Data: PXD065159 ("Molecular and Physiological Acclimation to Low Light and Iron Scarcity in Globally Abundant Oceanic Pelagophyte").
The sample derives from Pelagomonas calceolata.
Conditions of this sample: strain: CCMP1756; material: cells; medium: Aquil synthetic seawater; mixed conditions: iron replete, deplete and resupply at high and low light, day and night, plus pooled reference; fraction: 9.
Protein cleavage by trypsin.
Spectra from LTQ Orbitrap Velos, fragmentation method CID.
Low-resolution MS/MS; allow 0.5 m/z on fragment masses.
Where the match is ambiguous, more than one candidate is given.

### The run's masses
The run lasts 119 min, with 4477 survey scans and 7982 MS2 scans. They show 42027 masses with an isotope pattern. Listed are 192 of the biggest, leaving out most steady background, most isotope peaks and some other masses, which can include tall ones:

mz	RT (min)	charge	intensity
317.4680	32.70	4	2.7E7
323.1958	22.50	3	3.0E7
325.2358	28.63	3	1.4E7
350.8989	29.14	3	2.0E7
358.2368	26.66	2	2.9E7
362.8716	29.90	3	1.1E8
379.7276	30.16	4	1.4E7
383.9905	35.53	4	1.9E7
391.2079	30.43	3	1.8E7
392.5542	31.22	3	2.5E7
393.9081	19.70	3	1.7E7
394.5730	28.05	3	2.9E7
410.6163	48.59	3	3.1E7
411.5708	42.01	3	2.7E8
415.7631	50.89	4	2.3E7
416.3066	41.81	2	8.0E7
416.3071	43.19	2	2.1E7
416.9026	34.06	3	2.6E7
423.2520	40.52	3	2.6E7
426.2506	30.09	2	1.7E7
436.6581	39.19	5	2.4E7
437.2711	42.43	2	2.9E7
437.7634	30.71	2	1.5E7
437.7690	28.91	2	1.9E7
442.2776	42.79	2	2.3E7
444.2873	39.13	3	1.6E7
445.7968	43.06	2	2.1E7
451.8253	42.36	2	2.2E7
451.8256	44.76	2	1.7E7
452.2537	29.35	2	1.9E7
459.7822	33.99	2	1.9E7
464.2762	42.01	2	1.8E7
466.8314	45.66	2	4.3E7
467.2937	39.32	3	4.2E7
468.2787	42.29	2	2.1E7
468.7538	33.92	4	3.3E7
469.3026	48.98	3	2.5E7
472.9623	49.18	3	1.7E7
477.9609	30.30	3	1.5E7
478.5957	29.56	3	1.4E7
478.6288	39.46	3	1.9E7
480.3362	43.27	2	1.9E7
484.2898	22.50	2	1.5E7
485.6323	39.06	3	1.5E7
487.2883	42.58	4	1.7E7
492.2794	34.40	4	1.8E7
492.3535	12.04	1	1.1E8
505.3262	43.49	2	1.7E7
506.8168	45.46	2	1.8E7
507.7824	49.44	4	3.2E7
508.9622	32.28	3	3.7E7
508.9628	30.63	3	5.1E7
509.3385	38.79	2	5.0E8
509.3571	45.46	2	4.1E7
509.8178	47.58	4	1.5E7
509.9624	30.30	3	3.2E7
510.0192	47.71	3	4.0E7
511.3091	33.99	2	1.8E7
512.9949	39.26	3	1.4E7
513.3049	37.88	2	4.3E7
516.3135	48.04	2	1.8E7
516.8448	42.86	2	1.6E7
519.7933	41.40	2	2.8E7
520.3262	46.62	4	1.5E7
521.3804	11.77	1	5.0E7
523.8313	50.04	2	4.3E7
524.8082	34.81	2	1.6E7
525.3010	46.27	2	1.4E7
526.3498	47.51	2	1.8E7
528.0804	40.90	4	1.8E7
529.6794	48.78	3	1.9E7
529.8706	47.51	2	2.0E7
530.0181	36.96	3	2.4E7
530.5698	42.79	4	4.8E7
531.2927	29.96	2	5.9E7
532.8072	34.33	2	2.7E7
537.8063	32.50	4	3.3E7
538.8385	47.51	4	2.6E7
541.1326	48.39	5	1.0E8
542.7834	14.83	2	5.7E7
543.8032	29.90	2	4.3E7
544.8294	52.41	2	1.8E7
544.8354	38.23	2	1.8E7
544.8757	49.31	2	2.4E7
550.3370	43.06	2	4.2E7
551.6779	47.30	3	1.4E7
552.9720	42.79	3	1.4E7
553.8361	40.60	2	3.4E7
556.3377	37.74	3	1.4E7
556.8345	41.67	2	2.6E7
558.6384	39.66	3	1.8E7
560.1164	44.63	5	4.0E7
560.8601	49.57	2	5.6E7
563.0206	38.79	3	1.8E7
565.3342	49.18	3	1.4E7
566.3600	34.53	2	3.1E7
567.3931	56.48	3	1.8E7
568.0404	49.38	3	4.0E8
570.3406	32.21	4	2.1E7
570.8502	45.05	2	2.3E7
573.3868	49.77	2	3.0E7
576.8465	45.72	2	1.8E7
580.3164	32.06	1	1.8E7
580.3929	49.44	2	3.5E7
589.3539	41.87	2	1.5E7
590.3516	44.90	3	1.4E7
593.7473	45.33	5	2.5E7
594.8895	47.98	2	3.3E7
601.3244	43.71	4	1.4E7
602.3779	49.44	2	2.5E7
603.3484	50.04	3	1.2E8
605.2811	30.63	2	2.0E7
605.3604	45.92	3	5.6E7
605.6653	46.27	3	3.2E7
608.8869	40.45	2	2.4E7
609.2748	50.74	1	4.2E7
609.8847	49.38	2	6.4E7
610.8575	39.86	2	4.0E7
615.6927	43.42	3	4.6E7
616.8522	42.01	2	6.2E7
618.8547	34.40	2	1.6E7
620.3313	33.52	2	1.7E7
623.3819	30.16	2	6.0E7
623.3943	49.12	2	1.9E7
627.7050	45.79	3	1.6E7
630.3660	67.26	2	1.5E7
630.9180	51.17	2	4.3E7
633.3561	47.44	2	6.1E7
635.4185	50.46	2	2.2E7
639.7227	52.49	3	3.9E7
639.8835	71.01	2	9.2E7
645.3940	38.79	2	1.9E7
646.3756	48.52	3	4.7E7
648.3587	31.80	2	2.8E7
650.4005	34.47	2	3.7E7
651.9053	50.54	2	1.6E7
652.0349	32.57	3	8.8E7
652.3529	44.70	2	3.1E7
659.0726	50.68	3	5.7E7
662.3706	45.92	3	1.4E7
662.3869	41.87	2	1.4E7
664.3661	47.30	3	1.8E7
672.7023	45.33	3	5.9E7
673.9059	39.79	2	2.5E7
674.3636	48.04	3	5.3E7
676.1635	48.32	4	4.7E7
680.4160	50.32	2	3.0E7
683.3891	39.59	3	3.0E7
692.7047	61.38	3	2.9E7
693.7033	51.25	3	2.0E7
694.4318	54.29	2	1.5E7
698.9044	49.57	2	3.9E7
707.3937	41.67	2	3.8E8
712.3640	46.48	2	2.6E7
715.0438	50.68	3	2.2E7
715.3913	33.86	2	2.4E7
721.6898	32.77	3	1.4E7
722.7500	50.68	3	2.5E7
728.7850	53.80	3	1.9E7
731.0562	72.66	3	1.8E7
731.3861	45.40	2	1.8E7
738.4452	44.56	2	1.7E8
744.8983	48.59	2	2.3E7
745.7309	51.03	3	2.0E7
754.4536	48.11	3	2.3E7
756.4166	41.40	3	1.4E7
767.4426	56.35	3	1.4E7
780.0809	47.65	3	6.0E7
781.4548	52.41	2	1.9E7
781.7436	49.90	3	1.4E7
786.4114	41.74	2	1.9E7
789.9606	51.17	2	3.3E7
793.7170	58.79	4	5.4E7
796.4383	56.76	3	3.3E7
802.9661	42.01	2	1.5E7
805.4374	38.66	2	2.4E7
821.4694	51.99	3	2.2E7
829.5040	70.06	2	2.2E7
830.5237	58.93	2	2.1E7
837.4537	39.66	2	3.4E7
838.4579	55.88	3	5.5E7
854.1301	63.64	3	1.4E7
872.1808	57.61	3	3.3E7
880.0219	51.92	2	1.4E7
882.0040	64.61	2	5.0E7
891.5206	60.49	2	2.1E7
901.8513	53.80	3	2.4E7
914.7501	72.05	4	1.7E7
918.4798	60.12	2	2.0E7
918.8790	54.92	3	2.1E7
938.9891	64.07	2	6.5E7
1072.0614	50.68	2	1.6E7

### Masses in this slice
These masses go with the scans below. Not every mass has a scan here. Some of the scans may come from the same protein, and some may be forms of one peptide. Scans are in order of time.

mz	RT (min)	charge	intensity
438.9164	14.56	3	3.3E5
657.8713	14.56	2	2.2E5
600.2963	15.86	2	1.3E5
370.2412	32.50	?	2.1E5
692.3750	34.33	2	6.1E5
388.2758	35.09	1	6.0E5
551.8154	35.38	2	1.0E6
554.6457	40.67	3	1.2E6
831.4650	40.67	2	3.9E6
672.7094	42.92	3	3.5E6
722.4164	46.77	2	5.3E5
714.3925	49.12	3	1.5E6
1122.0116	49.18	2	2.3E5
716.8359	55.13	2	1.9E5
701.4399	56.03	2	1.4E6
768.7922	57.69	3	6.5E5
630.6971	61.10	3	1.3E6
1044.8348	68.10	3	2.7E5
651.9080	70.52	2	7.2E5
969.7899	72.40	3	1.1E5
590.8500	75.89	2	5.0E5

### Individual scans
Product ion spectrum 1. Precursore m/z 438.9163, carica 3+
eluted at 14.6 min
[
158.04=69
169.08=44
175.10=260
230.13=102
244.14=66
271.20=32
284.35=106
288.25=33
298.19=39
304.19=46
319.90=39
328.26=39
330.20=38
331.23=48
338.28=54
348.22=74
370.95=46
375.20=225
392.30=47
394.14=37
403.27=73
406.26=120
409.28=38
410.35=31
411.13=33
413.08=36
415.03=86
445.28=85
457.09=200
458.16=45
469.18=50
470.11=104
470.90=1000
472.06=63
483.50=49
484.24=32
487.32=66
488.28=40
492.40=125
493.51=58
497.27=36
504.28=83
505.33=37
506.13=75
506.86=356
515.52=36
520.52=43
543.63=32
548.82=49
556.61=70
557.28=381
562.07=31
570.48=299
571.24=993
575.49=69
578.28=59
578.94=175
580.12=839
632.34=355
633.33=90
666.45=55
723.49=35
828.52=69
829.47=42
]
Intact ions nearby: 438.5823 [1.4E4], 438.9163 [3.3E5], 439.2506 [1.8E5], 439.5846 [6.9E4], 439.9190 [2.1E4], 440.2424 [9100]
Best match: [TMT6plex]-TRPVGAEAER
Probability correct: 99%
Source protein: Uncharacterized protein (PECAL_6P00670, A0A8J2SXK3)
Peak identities: 175.10 (y1); 304.19 (y2); 375.20 (y3); 504.28 (y4); 288.25 (y5^2); 632.34 (y6); 828.52 (y8); 415.03 (y8^2); 331.23 (b1); 487.32 (b2); 470.90 (b7^2); 571.24 (b9^2); 666.45 (b4-NH3); 505.33 (y4 13C); 633.33 (y6 13C); 829.47 (y8 13C)

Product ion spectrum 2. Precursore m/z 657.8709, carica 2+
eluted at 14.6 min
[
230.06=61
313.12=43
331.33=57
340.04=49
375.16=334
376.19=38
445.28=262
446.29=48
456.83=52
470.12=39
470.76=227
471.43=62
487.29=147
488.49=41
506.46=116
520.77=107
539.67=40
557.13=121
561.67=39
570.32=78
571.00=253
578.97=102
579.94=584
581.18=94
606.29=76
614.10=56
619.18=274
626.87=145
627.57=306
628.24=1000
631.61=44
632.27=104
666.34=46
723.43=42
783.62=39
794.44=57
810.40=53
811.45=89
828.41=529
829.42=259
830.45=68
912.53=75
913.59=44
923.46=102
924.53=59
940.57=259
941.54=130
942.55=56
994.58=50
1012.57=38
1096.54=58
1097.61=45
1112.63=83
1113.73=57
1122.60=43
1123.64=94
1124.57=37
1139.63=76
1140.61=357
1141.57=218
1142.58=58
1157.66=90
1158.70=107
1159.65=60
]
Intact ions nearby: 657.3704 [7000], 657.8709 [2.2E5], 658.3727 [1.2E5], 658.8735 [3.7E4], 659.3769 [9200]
Same neutral mass as scan 1, at another charge and at about the same time. Recurring here: that scan's b1, b2, b7^2, b9^2, y3, y6 and y8.
Best match: [TMT6plex]-TRPVGAEAER
Probability correct: 99%
Source protein: Uncharacterized protein (PECAL_6P00670, A0A8J2SXK3)
Peak identities: 375.16 (y3); 632.27 (y6); 828.41 (y8); 331.33 (b1); 487.29 (b2); 811.45 (b6); 940.57 (b7); 470.76 (b7^2); 506.46 (b8^2); 1140.61 (b9); 571.00 (b9^2); 810.40 (y8-H2O); 666.34 (b4-NH3); 723.43 (b5-NH3); 794.44 (b6-NH3); 923.46 (b7-NH3); 994.58 (b8-NH3); 1122.60 (b9-H2O); 1123.64 (b9-NH3); 912.53 (a7); 1112.63 (a9); 376.19 (y3 13C); 488.49 (b2 13C); 829.42 (y8 13C); 924.53 (b7-NH3 13C); 941.54 (b7 13C); 1124.57 (b9-NH3 13C); 1141.57 (b9 13C)

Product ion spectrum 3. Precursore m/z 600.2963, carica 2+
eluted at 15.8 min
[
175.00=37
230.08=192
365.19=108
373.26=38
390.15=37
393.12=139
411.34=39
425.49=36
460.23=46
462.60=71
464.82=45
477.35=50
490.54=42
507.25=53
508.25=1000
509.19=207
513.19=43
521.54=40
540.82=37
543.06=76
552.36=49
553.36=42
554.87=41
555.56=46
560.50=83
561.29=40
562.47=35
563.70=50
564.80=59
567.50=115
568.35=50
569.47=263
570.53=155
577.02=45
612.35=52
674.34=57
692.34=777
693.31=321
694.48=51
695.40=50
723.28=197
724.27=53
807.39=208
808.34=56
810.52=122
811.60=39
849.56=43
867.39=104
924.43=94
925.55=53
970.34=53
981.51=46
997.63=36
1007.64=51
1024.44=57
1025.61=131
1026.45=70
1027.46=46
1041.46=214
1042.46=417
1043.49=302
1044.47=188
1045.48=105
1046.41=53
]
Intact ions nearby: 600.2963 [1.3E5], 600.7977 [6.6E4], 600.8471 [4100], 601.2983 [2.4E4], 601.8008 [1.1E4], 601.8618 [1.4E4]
Best match: [TMT6plex]-YDSQSGGTR
Probability correct: 95%
Source protein: AAA+ ATPase domain-containing protein (PCAL00307_LOCUS10460, A0A6S8UPQ4)
Peak identities: 175.00 (y1); 390.15 (y4); 477.35 (y5); 692.34 (y7); 807.39 (y8); 393.12 (b1); 508.25 (b2); 723.28 (b4); 810.52 (b5); 867.39 (b6); 924.43 (b7); 1025.61 (b8); 373.26 (y4-NH3); 460.23 (y5-NH3); 230.08 (y5-H2O^2); 674.34 (y7-H2O); 365.19 (a1); 509.19 (b2 13C); 693.31 (y7 13C); 724.27 (b4 13C); 808.34 (y8 13C); 811.60 (b5 13C); 925.55 (b7 13C); 1026.45 (b8 13C)

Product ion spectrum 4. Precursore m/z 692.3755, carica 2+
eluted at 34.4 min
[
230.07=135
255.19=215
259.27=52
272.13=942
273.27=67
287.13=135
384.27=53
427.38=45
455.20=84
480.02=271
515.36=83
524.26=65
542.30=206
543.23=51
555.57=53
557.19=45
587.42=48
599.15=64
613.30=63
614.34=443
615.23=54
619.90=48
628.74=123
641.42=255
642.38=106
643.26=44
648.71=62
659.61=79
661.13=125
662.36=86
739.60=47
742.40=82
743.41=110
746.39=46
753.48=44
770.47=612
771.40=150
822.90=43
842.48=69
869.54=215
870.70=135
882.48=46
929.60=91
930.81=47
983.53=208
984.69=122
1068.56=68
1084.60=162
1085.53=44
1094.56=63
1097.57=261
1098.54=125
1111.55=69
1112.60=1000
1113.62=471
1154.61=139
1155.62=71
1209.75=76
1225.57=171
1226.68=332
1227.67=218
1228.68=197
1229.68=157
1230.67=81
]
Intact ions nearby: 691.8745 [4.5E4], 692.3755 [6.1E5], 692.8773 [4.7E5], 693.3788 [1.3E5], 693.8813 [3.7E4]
Best match: [TMT6plex]-GPASVEVNEPR
Probability correct: 99%
Source protein: SHOCT domain-containing protein (PECAL_2P13350, A0A8J2WZN4)
Peak identities: 272.13 (y2); 515.36 (y4); 614.34 (y5); 743.41 (y6); 842.48 (y7); 929.60 (y8); 1097.57 (y10); 287.13 (b1); 384.27 (b2); 455.20 (b3); 542.30 (b4); 641.42 (b5); 770.47 (b6); 869.54 (b7); 983.53 (b8); 1112.60 (b9); 1209.75 (b10); 255.19 (y2-NH3); 524.26 (b4-H2O); 1094.56 (b9-H2O); 259.27 (a1); 427.38 (a3); 613.30 (a5); 742.40 (a6); 1084.60 (a9); 543.23 (b4 13C); 615.23 (y5 13C); 642.38 (b5 13C); 771.40 (b6 13C); 870.70 (b7 13C); 984.69 (b8 13C); 1098.54 (y10 13C); 1113.62 (b9 13C)

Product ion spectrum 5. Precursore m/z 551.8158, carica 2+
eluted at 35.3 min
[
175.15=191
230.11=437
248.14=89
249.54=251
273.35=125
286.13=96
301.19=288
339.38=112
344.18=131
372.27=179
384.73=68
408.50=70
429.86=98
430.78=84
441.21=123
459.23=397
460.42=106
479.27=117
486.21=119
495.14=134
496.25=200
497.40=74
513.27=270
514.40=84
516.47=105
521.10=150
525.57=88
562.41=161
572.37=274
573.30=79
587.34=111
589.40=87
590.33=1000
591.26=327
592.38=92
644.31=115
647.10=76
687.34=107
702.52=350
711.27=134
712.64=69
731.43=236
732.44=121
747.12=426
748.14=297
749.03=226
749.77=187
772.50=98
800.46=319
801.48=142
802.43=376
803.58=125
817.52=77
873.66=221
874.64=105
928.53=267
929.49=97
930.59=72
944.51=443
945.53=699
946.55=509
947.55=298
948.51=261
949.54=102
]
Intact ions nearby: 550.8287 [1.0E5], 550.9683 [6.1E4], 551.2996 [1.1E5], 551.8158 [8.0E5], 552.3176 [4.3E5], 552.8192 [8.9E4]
Best match: [TMT6plex]-AASMPLQR
Probability correct: 99%
Source protein: Uncharacterized protein (PECAL_3P08480, A0A8J2SPE0)
Peak identities: 175.15 (y1); 513.27 (y4); 644.31 (y5); 731.43 (y6); 802.43 (y7); 301.19 (b1); 372.27 (b2); 459.23 (b3); 590.33 (b4); 687.34 (b5); 800.46 (b6); 928.53 (b7); 286.13 (y2-NH3); 496.25 (y4-NH3); 441.21 (b3-H2O); 572.37 (b4-H2O); 344.18 (a2); 772.50 (a6); 460.42 (b3 13C); 497.40 (y4-NH3 13C); 514.40 (y4 13C); 591.26 (b4 13C); 732.44 (y6 13C); 801.48 (b6 13C); 803.58 (y7 13C); 929.49 (b7 13C)

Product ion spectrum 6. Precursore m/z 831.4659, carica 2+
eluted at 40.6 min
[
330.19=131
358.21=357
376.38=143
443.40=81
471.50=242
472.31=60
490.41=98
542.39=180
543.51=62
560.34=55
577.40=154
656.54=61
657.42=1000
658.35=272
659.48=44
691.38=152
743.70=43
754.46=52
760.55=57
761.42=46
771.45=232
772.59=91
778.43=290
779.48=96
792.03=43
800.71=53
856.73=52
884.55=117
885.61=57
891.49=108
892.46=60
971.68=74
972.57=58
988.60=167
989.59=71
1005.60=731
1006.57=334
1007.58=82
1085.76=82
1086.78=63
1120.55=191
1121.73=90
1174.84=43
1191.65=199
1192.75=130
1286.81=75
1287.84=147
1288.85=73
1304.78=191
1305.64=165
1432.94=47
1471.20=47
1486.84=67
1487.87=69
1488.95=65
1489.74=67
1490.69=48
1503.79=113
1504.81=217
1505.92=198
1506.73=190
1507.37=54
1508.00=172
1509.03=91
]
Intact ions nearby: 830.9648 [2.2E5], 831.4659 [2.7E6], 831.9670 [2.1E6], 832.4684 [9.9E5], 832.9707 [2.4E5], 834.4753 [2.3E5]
Best match: [TMT6plex]-QLADNLSNSNK[TMT6plex]
Probability correct: 99%
Source protein: Nascent polypeptide-associated complex subunit beta (PECAL_4P08620, A0A8J2WZC4)
Peak identities: 376.38 (y1); 490.41 (y2); 577.40 (y3); 691.38 (y4); 778.43 (y5); 891.49 (y6); 1005.60 (y7); 1120.55 (y8); 1191.65 (y9); 1304.78 (y10); 358.21 (b1); 471.50 (b2); 542.39 (b3); 657.42 (b4); 771.45 (b5); 884.55 (b6); 971.68 (b7); 1085.76 (b8); 560.34 (y3-NH3); 760.55 (y5-H2O); 988.60 (y7-NH3); 754.46 (b5-NH3); 330.19 (a1); 443.40 (a2); 543.51 (b3 13C); 658.35 (b4 13C); 772.59 (b5 13C); 779.48 (y5 13C); 885.61 (b6 13C); 892.46 (y6 13C); 972.57 (b7 13C); 989.59 (y7-NH3 13C); 1006.57 (y7 13C); 1086.78 (b8 13C); 1121.73 (y8 13C); 1192.75 (y9 13C); 1305.64 (y10 13C)

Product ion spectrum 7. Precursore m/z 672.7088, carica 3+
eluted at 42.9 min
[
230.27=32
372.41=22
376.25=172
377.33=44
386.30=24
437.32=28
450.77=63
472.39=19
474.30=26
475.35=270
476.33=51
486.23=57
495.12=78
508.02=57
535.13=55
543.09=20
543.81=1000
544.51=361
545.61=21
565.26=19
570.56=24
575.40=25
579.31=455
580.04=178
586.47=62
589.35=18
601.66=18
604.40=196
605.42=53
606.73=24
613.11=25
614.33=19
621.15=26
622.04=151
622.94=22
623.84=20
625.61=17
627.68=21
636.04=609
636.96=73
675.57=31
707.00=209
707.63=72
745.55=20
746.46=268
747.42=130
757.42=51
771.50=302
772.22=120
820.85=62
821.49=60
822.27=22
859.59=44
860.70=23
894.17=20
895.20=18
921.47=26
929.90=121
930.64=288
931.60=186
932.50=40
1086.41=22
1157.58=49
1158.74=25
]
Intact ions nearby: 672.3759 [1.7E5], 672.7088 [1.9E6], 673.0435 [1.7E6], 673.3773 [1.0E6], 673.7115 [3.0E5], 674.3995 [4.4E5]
Best match: [TMT6plex]-QQREEADAIAAEVK[TMT6plex]
Probability correct: 99%
Source protein: Uncharacterized protein (PCAL00307_LOCUS19309, A0A7S4A556)
Peak identities: 376.25 (y1); 475.35 (y2); 604.40 (y3); 675.57 (y4); 746.46 (y5); 859.59 (y6); 930.64 (y7); 386.30 (b4^2); 450.77 (b5^2); 1086.41 (b7); 543.81 (b7^2); 1157.58 (b8); 579.31 (b8^2); 636.04 (b9^2); 707.00 (b11^2); 586.47 (y3-H2O); 771.50 (b12^2 or b4); 377.33 (y1 13C); 476.33 (y2 13C); 605.42 (y3 13C); 747.42 (y5 13C); 860.70 (y6 13C); 931.60 (y7 13C); 1158.74 (b8 13C)

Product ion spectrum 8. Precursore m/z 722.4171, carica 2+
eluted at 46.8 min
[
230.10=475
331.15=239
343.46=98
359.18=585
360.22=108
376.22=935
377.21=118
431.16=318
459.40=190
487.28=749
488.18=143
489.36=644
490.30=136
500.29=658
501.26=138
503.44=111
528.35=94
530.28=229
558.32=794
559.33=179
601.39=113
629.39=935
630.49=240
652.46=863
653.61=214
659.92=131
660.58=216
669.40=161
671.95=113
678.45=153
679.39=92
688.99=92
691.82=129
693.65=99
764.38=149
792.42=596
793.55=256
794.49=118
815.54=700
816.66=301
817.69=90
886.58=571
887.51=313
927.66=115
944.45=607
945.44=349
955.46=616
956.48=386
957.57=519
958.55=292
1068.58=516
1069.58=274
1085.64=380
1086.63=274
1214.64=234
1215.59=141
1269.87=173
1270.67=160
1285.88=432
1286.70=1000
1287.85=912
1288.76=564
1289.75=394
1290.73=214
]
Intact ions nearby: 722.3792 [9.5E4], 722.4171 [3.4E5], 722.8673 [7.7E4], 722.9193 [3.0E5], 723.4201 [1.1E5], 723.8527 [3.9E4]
Best match: [TMT6plex]-EQAAYYLK[TMT6plex]
Probability correct: 99%
Source protein: Uncharacterized protein (PCAL00307_LOCUS15947, A0A6S8WJB2)
Peak identities: 376.22 (y1); 489.36 (y2); 652.46 (y3); 815.54 (y4); 886.58 (y5); 957.57 (y6); 1085.64 (y7); 359.18 (b1); 487.28 (b2); 558.32 (b3); 629.39 (b4); 792.42 (b5); 955.46 (b6); 1068.58 (b7); 331.15 (a1); 459.40 (a2); 530.28 (a3); 601.39 (a4); 764.38 (a5); 360.22 (b1 13C); 377.21 (y1 13C); 488.18 (b2 13C); 490.30 (y2 13C); 559.33 (b3 13C); 630.49 (b4 13C); 653.61 (y3 13C); 793.55 (b5 13C); 816.66 (y4 13C); 887.51 (y5 13C); 956.48 (b6 13C); 958.55 (y6 13C); 1069.58 (b7 13C); 1086.63 (y7 13C)

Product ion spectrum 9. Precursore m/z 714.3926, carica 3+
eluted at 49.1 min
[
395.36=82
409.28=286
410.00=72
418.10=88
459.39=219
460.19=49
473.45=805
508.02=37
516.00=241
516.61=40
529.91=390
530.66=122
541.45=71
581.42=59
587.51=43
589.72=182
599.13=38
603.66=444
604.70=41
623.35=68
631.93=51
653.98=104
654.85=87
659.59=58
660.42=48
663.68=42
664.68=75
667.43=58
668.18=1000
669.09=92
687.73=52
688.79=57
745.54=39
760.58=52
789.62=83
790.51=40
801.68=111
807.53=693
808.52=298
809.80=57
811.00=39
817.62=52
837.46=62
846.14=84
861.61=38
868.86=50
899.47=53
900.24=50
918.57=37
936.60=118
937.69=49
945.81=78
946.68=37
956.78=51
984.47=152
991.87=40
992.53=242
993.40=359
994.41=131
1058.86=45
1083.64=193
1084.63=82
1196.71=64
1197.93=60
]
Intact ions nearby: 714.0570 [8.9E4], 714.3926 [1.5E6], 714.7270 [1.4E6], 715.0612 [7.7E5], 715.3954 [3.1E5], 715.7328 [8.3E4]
Best match: [TMT6plex]-K[TMT6plex]TEQIFEPSTAFER
Probability correct: 99%
Source protein: SHOCT domain-containing protein (PECAL_2P13350, A0A8J2WZN4)
Peak identities: 623.35 (y5); 807.53 (y7); 936.60 (y8); 1083.64 (y9); 1196.71 (y10); 599.13 (y10^2); 587.51 (b1); 817.62 (b3); 409.28 (b3^2); 945.81 (b4); 473.45 (b4^2); 1058.86 (b5); 529.91 (b5^2); 603.66 (b6^2); 668.18 (b7^2); 846.14 (b11^2); 984.47 (b13^2); 395.36 (y7-H2O^2); 653.98 (y11-H2O^2); 801.68 (b10-H2O^2); 789.62 (a3); 808.52 (y7 13C); 937.69 (y8 13C); 946.68 (b4 13C); 1084.63 (y9 13C)

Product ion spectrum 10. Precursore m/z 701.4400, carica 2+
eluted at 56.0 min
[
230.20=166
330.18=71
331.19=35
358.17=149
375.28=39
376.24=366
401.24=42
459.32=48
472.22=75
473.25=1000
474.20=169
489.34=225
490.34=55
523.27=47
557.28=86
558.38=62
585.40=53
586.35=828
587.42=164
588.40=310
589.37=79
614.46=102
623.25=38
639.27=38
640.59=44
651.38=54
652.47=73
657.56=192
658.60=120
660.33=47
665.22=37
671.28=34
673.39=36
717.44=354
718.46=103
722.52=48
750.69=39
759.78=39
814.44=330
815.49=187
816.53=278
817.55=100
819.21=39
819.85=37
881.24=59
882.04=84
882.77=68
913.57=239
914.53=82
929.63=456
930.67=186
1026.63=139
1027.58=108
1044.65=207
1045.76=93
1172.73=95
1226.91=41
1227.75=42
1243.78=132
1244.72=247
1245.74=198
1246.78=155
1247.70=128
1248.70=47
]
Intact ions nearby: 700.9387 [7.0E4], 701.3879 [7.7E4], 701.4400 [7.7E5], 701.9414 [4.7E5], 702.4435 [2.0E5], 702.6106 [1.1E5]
Best match: [TMT6plex]-QDLVEVLK[TMT6plex]
Probability correct: 99%
Source protein: CobW C-terminal domain-containing protein (PECAL_5P14790, A0A8J2SR81)
Peak identities: 376.24 (y1); 489.34 (y2); 588.40 (y3); 717.44 (y4); 816.53 (y5); 929.63 (y6); 1044.65 (y7); 358.17 (b1); 473.25 (b2); 586.35 (b3); 814.44 (b5); 913.57 (b6); 1026.63 (b7); 330.18 (a1); 474.20 (b2 13C); 490.34 (y2 13C); 587.42 (b3 13C); 589.37 (y3 13C); 718.46 (y4 13C); 815.49 (b5 13C); 817.55 (y5 13C); 914.53 (b6 13C); 930.67 (y6 13C); 1045.76 (y7 13C)

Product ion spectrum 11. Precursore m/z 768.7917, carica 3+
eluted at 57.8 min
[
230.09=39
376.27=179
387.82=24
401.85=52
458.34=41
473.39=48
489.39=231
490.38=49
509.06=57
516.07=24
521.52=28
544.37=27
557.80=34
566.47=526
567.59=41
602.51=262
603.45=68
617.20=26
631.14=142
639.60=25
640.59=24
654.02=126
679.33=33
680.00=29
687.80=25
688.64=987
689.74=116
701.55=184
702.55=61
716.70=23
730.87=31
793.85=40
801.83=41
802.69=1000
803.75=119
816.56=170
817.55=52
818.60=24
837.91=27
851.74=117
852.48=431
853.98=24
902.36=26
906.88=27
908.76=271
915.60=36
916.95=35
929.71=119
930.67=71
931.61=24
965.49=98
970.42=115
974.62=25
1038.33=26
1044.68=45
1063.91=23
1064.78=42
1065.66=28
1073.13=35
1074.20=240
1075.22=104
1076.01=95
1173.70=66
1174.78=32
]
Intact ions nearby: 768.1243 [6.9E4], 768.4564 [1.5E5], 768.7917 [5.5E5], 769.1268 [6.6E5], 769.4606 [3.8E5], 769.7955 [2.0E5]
Best match: [TMT6plex]-SK[TMT6plex]QLTDEDIDVLLK[TMT6plex]
Probability correct: 99%
Source protein: Uncharacterized protein (PECAL_6P03260, A0A8J2SZN3)
Peak identities: 376.27 (y1); 489.39 (y2); 602.51 (y3); 701.55 (y4); 816.56 (y5); 929.71 (y6); 1044.68 (y7); 1173.70 (y8); 401.85 (b3^2); 915.60 (b4); 458.34 (b4^2); 566.47 (b6^2); 631.14 (b7^2); 688.64 (b8^2); 908.76 (b12^2); 965.49 (b13^2); 802.69 (b10^2 or b3); 490.38 (y2 13C); 603.45 (y3 13C); 702.55 (y4 13C); 817.55 (y5 13C); 930.67 (y6 13C); 1174.78 (y8 13C)

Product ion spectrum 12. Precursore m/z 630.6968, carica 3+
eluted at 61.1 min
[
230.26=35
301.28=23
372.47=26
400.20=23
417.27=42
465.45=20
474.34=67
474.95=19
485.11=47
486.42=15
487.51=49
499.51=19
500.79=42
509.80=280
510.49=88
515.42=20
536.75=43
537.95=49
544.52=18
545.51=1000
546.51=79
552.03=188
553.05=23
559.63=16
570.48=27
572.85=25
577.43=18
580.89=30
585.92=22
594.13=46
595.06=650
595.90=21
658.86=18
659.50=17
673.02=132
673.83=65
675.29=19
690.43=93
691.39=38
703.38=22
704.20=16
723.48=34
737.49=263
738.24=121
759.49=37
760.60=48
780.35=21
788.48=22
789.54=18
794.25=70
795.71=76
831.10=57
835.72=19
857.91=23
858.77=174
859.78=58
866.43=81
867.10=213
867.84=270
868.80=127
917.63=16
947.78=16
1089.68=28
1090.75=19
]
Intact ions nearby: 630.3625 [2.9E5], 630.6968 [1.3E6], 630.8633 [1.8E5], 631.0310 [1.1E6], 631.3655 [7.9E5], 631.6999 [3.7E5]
Best match: [TMT6plex]-AALMK[TMT6plex]ELEEIER
Probability correct: 99%
Source protein: Sfi1 spindle body domain-containing protein (PECAL_3P13530, A0A8J2SQA0)
Peak identities: 417.27 (y3); 788.48 (y6); 703.38 (y9^2); 795.71 (y11^2); 301.28 (b1); 487.51 (b5^2); 552.03 (b6^2); 673.02 (b8^2); 737.49 (b9^2); 794.25 (b10^2); 858.77 (b11^2); 400.20 (y3-NH3)

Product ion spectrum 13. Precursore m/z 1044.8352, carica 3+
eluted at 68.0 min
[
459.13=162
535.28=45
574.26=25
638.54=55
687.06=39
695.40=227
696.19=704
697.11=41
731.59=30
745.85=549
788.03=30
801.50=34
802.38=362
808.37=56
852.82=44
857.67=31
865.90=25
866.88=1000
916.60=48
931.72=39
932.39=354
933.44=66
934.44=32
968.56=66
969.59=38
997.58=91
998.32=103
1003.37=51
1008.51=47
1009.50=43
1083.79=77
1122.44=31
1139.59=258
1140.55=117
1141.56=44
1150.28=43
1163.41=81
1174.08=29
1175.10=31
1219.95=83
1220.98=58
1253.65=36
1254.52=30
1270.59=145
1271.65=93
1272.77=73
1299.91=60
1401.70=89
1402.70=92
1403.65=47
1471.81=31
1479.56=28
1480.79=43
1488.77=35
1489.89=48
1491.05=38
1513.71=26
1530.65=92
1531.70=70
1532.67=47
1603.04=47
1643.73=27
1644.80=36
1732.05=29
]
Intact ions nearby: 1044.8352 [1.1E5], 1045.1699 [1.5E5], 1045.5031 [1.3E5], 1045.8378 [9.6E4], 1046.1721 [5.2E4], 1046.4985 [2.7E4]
Best match: [TMT6plex]-LK[TMT6plex]TDTEEDVIEMMNGC[Carbamidomethyl]IC[Carbamidomethyl]C[Carbamidomethyl]TVR
Probability correct: 99%
Source protein: CobW C-terminal domain-containing protein (PECAL_5P14790, A0A8J2SR81)
Peak identities: 535.28 (y4); 695.40 (y5); 808.37 (y6); 968.56 (y7); 1139.59 (y9); 1270.59 (y10); 1401.70 (y11); 1530.65 (y12); 1643.73 (y13); 916.60 (b4); 459.13 (b4^2); 638.54 (b7^2); 696.19 (b8^2); 1489.89 (b9); 745.85 (b9^2); 1603.04 (b10); 802.38 (b10^2); 1732.05 (b11); 866.88 (b11^2); 932.39 (b12^2); 997.58 (b13^2); 1163.41 (b16^2); 1219.95 (b17^2); 1299.91 (b18^2); 1008.51 (y8-NH3); 1253.65 (y10-NH3); 1513.71 (y12-NH3); 857.67 (b11-H2O^2); 969.59 (y7 13C); 1140.55 (y9 13C); 1254.52 (y10-NH3 13C); 1271.65 (y10 13C); 1402.70 (y11 13C); 1491.05 (b9 13C); 1531.70 (y12 13C)

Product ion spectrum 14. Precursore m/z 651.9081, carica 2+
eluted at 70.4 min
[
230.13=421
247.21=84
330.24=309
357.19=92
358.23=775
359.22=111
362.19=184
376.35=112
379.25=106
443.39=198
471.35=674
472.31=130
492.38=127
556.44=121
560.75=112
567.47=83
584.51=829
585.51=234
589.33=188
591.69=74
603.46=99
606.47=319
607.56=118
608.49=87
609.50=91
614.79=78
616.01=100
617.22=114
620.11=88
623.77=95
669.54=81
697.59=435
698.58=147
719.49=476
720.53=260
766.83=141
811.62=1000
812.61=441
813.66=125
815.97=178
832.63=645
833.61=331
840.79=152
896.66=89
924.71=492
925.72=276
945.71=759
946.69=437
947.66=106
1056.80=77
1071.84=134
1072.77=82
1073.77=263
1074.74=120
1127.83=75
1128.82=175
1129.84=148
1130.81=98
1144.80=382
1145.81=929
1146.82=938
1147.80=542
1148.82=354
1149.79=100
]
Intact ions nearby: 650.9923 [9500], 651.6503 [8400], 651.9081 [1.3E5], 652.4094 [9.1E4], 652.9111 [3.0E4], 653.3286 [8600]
Best match: [TMT6plex]-QLLLNIFGR
Probability correct: 99%
Source protein: Uncharacterized protein (PCAL00307_LOCUS2685, A0A7S4E374)
Peak identities: 379.25 (y3); 492.38 (y4); 606.47 (y5); 719.49 (y6); 832.63 (y7); 945.71 (y8); 358.23 (b1); 471.35 (b2); 584.51 (b3); 697.59 (b4); 811.62 (b5); 924.71 (b6); 1071.84 (b7); 1128.82 (b8); 567.47 (b3-NH3); 330.24 (a1); 443.39 (a2); 556.44 (a3); 669.54 (a4); 896.66 (a6); 359.22 (b1 13C); 472.31 (b2 13C); 585.51 (b3 13C); 607.56 (y5 13C); 698.58 (b4 13C); 720.53 (y6 13C); 812.61 (b5 13C); 833.61 (y7 13C); 925.72 (b6 13C); 946.69 (y8 13C); 1072.77 (b7 13C); 1129.84 (b8 13C)

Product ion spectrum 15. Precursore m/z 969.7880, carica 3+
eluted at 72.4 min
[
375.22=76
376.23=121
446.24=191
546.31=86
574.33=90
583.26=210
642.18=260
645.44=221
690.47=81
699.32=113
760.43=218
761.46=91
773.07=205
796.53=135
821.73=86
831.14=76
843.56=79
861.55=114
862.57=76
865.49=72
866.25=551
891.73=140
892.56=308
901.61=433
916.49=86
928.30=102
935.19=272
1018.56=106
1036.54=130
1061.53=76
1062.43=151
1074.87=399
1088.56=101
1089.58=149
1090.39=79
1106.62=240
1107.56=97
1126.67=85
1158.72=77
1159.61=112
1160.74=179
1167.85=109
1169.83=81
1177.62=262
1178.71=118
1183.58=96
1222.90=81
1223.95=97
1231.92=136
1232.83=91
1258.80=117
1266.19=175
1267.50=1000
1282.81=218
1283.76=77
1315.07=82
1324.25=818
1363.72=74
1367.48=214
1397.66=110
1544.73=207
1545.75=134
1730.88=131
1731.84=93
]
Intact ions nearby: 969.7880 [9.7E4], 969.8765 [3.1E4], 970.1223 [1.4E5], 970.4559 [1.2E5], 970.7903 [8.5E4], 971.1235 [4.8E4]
Best match: [TMT6plex]-M[Oxidation]VETDAGSFVDFWAMNTDAQALSR
Probability correct: 99%
Source protein: Plastid division protein FtsZ (PCAL00307_LOCUS18708, A0A7S4A4G9)
Peak identities: 375.22 (y3); 446.24 (y4); 574.33 (y5); 645.44 (y6); 760.43 (y7); 861.55 (y8); 1106.62 (y10); 1177.62 (y11); 1363.72 (y12); 1266.19 (y23^2); 1036.54 (b8); 1183.58 (b9); 1282.81 (b10); 1397.66 (b11); 1544.73 (b12); 773.07 (b12^2); 1730.88 (b13); 866.25 (b13^2); 901.61 (b14^2); 1074.87 (b17^2); 1167.85 (b19^2); 1231.92 (b20^2); 1267.50 (b21^2); 1367.48 (b23^2); 843.56 (y8-H2O); 1088.56 (y10-H2O); 1089.58 (y10-NH3); 1159.61 (y11-H2O); 1018.56 (b8-H2O); 1158.72 (b19-H2O^2); 892.56 (b6 or b14-H2O^2); 761.46 (y7 13C); 862.57 (y8 13C); 1090.39 (y10-NH3 13C); 1107.56 (y10 13C); 1178.71 (y11 13C); 1283.76 (b10 13C); 1545.75 (b12 13C); 1731.84 (b13 13C)

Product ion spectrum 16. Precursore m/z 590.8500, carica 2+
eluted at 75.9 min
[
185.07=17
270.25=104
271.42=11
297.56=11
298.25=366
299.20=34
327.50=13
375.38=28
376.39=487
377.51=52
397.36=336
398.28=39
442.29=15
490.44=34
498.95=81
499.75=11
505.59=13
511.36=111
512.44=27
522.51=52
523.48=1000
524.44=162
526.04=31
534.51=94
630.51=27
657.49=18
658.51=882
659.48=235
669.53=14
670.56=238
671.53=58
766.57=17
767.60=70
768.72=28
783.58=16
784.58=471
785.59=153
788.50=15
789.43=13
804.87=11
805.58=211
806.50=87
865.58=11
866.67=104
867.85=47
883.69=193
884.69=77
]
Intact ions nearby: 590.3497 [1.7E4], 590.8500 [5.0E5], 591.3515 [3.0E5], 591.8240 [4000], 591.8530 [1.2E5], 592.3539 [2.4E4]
Best match: [Acetyl]-AAIVNFFK[TMT6plex]
Probability correct: 99%
Source protein: Uncharacterized protein (PCAL00307_LOCUS10601, A0A6S8U4K3)
Peak identities: 376.39 (y1); 523.48 (y2); 670.56 (y3); 784.58 (y4); 883.69 (y5); 498.95 (y6^2); 534.51 (y7^2); 298.25 (b3); 397.36 (b4); 511.36 (b5); 658.51 (b6); 805.58 (b7); 767.60 (y4-NH3); 866.67 (y5-NH3); 270.25 (a3); 630.51 (a6); 377.51 (y1 13C); 398.28 (b4 13C); 512.44 (b5 13C); 524.44 (y2 13C); 659.48 (b6 13C); 671.53 (y3 13C); 768.72 (y4-NH3 13C); 785.59 (y4 13C); 806.50 (b7 13C); 867.85 (y5-NH3 13C); 884.69 (y5 13C)

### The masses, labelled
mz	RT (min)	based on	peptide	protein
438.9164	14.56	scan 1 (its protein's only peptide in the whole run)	[TMT6plex]-TRPVGAEAER	Uncharacterized protein (A0A8J2SXK3) (rests on one peptide)
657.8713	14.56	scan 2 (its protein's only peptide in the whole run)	[TMT6plex]-TRPVGAEAER	Uncharacterized protein (A0A8J2SXK3) (rests on one peptide)
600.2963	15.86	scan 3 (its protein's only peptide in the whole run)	[TMT6plex]-YDSQSGGTR	AAA+ ATPase domain-containing protein (A0A6S8UPQ4) (rests on one peptide)
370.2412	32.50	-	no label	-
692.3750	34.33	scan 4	[TMT6plex]-GPASVEVNEPR	SHOCT domain-containing protein (A0A8J2WZN4)
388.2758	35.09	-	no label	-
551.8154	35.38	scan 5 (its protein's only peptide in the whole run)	[TMT6plex]-AASMPLQR	Uncharacterized protein (A0A8J2SPE0) (rests on one peptide)
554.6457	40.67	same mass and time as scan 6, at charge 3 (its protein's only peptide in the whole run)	[TMT6plex]-QLADNLSNSNK[TMT6plex]	Nascent polypeptide-associated complex subunit beta (A0A8J2WZC4) (rests on one peptide)
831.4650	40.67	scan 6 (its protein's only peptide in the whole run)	[TMT6plex]-QLADNLSNSNK[TMT6plex]	Nascent polypeptide-associated complex subunit beta (A0A8J2WZC4) (rests on one peptide)
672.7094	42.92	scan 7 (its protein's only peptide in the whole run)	[TMT6plex]-QQREEADAIAAEVK[TMT6plex]	Uncharacterized protein (A0A7S4A556) (rests on one peptide)
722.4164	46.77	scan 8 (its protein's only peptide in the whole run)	[TMT6plex]-EQAAYYLK[TMT6plex]	Uncharacterized protein (A0A6S8WJB2) (rests on one peptide)
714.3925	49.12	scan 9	[TMT6plex]-K[TMT6plex]TEQIFEPSTAFER	SHOCT domain-containing protein (A0A8J2WZN4)
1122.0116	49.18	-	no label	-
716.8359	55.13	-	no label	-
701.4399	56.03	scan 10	[TMT6plex]-QDLVEVLK[TMT6plex]	CobW C-terminal domain-containing protein (A0A8J2SR81)
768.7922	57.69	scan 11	[TMT6plex]-SK[TMT6plex]QLTDEDIDVLLK[TMT6plex]	Uncharacterized protein (A0A8J2SZN3)
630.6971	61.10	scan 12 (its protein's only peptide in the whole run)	[TMT6plex]-AALMK[TMT6plex]ELEEIER	Sfi1 spindle body domain-containing protein (A0A8J2SQA0) (rests on one peptide)
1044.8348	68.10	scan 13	[TMT6plex]-LK[TMT6plex]TDTEEDVIEMMNGC[Carbamidomethyl]IC[Carbamidomethyl]C[Carbamidomethyl]TVR	CobW C-terminal domain-containing protein (A0A8J2SR81)
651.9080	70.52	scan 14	[TMT6plex]-QLLLNIFGR	Uncharacterized protein (A0A7S4E374)
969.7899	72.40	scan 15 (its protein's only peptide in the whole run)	[TMT6plex]-M[Oxidation]VETDAGSFVDFWAMNTDAQALSR	Plastid division protein FtsZ (A0A7S4A4G9) (rests on one peptide)
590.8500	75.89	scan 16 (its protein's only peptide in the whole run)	[Acetyl]-AAIVNFFK[TMT6plex]	Uncharacterized protein (A0A6S8U4K3) (rests on one peptide)

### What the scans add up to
- Scans 4 and 9: 2 peptides of SHOCT domain-containing protein (PECAL_2P13350, A0A8J2WZN4). These scans cover residues 52-65 and 362-372 of its 389 residues.
- Scans 10 and 13: 2 peptides of CobW C-terminal domain-containing protein (PECAL_5P14790, A0A8J2SR81). These scans cover residues 56-85 of its 347 residues.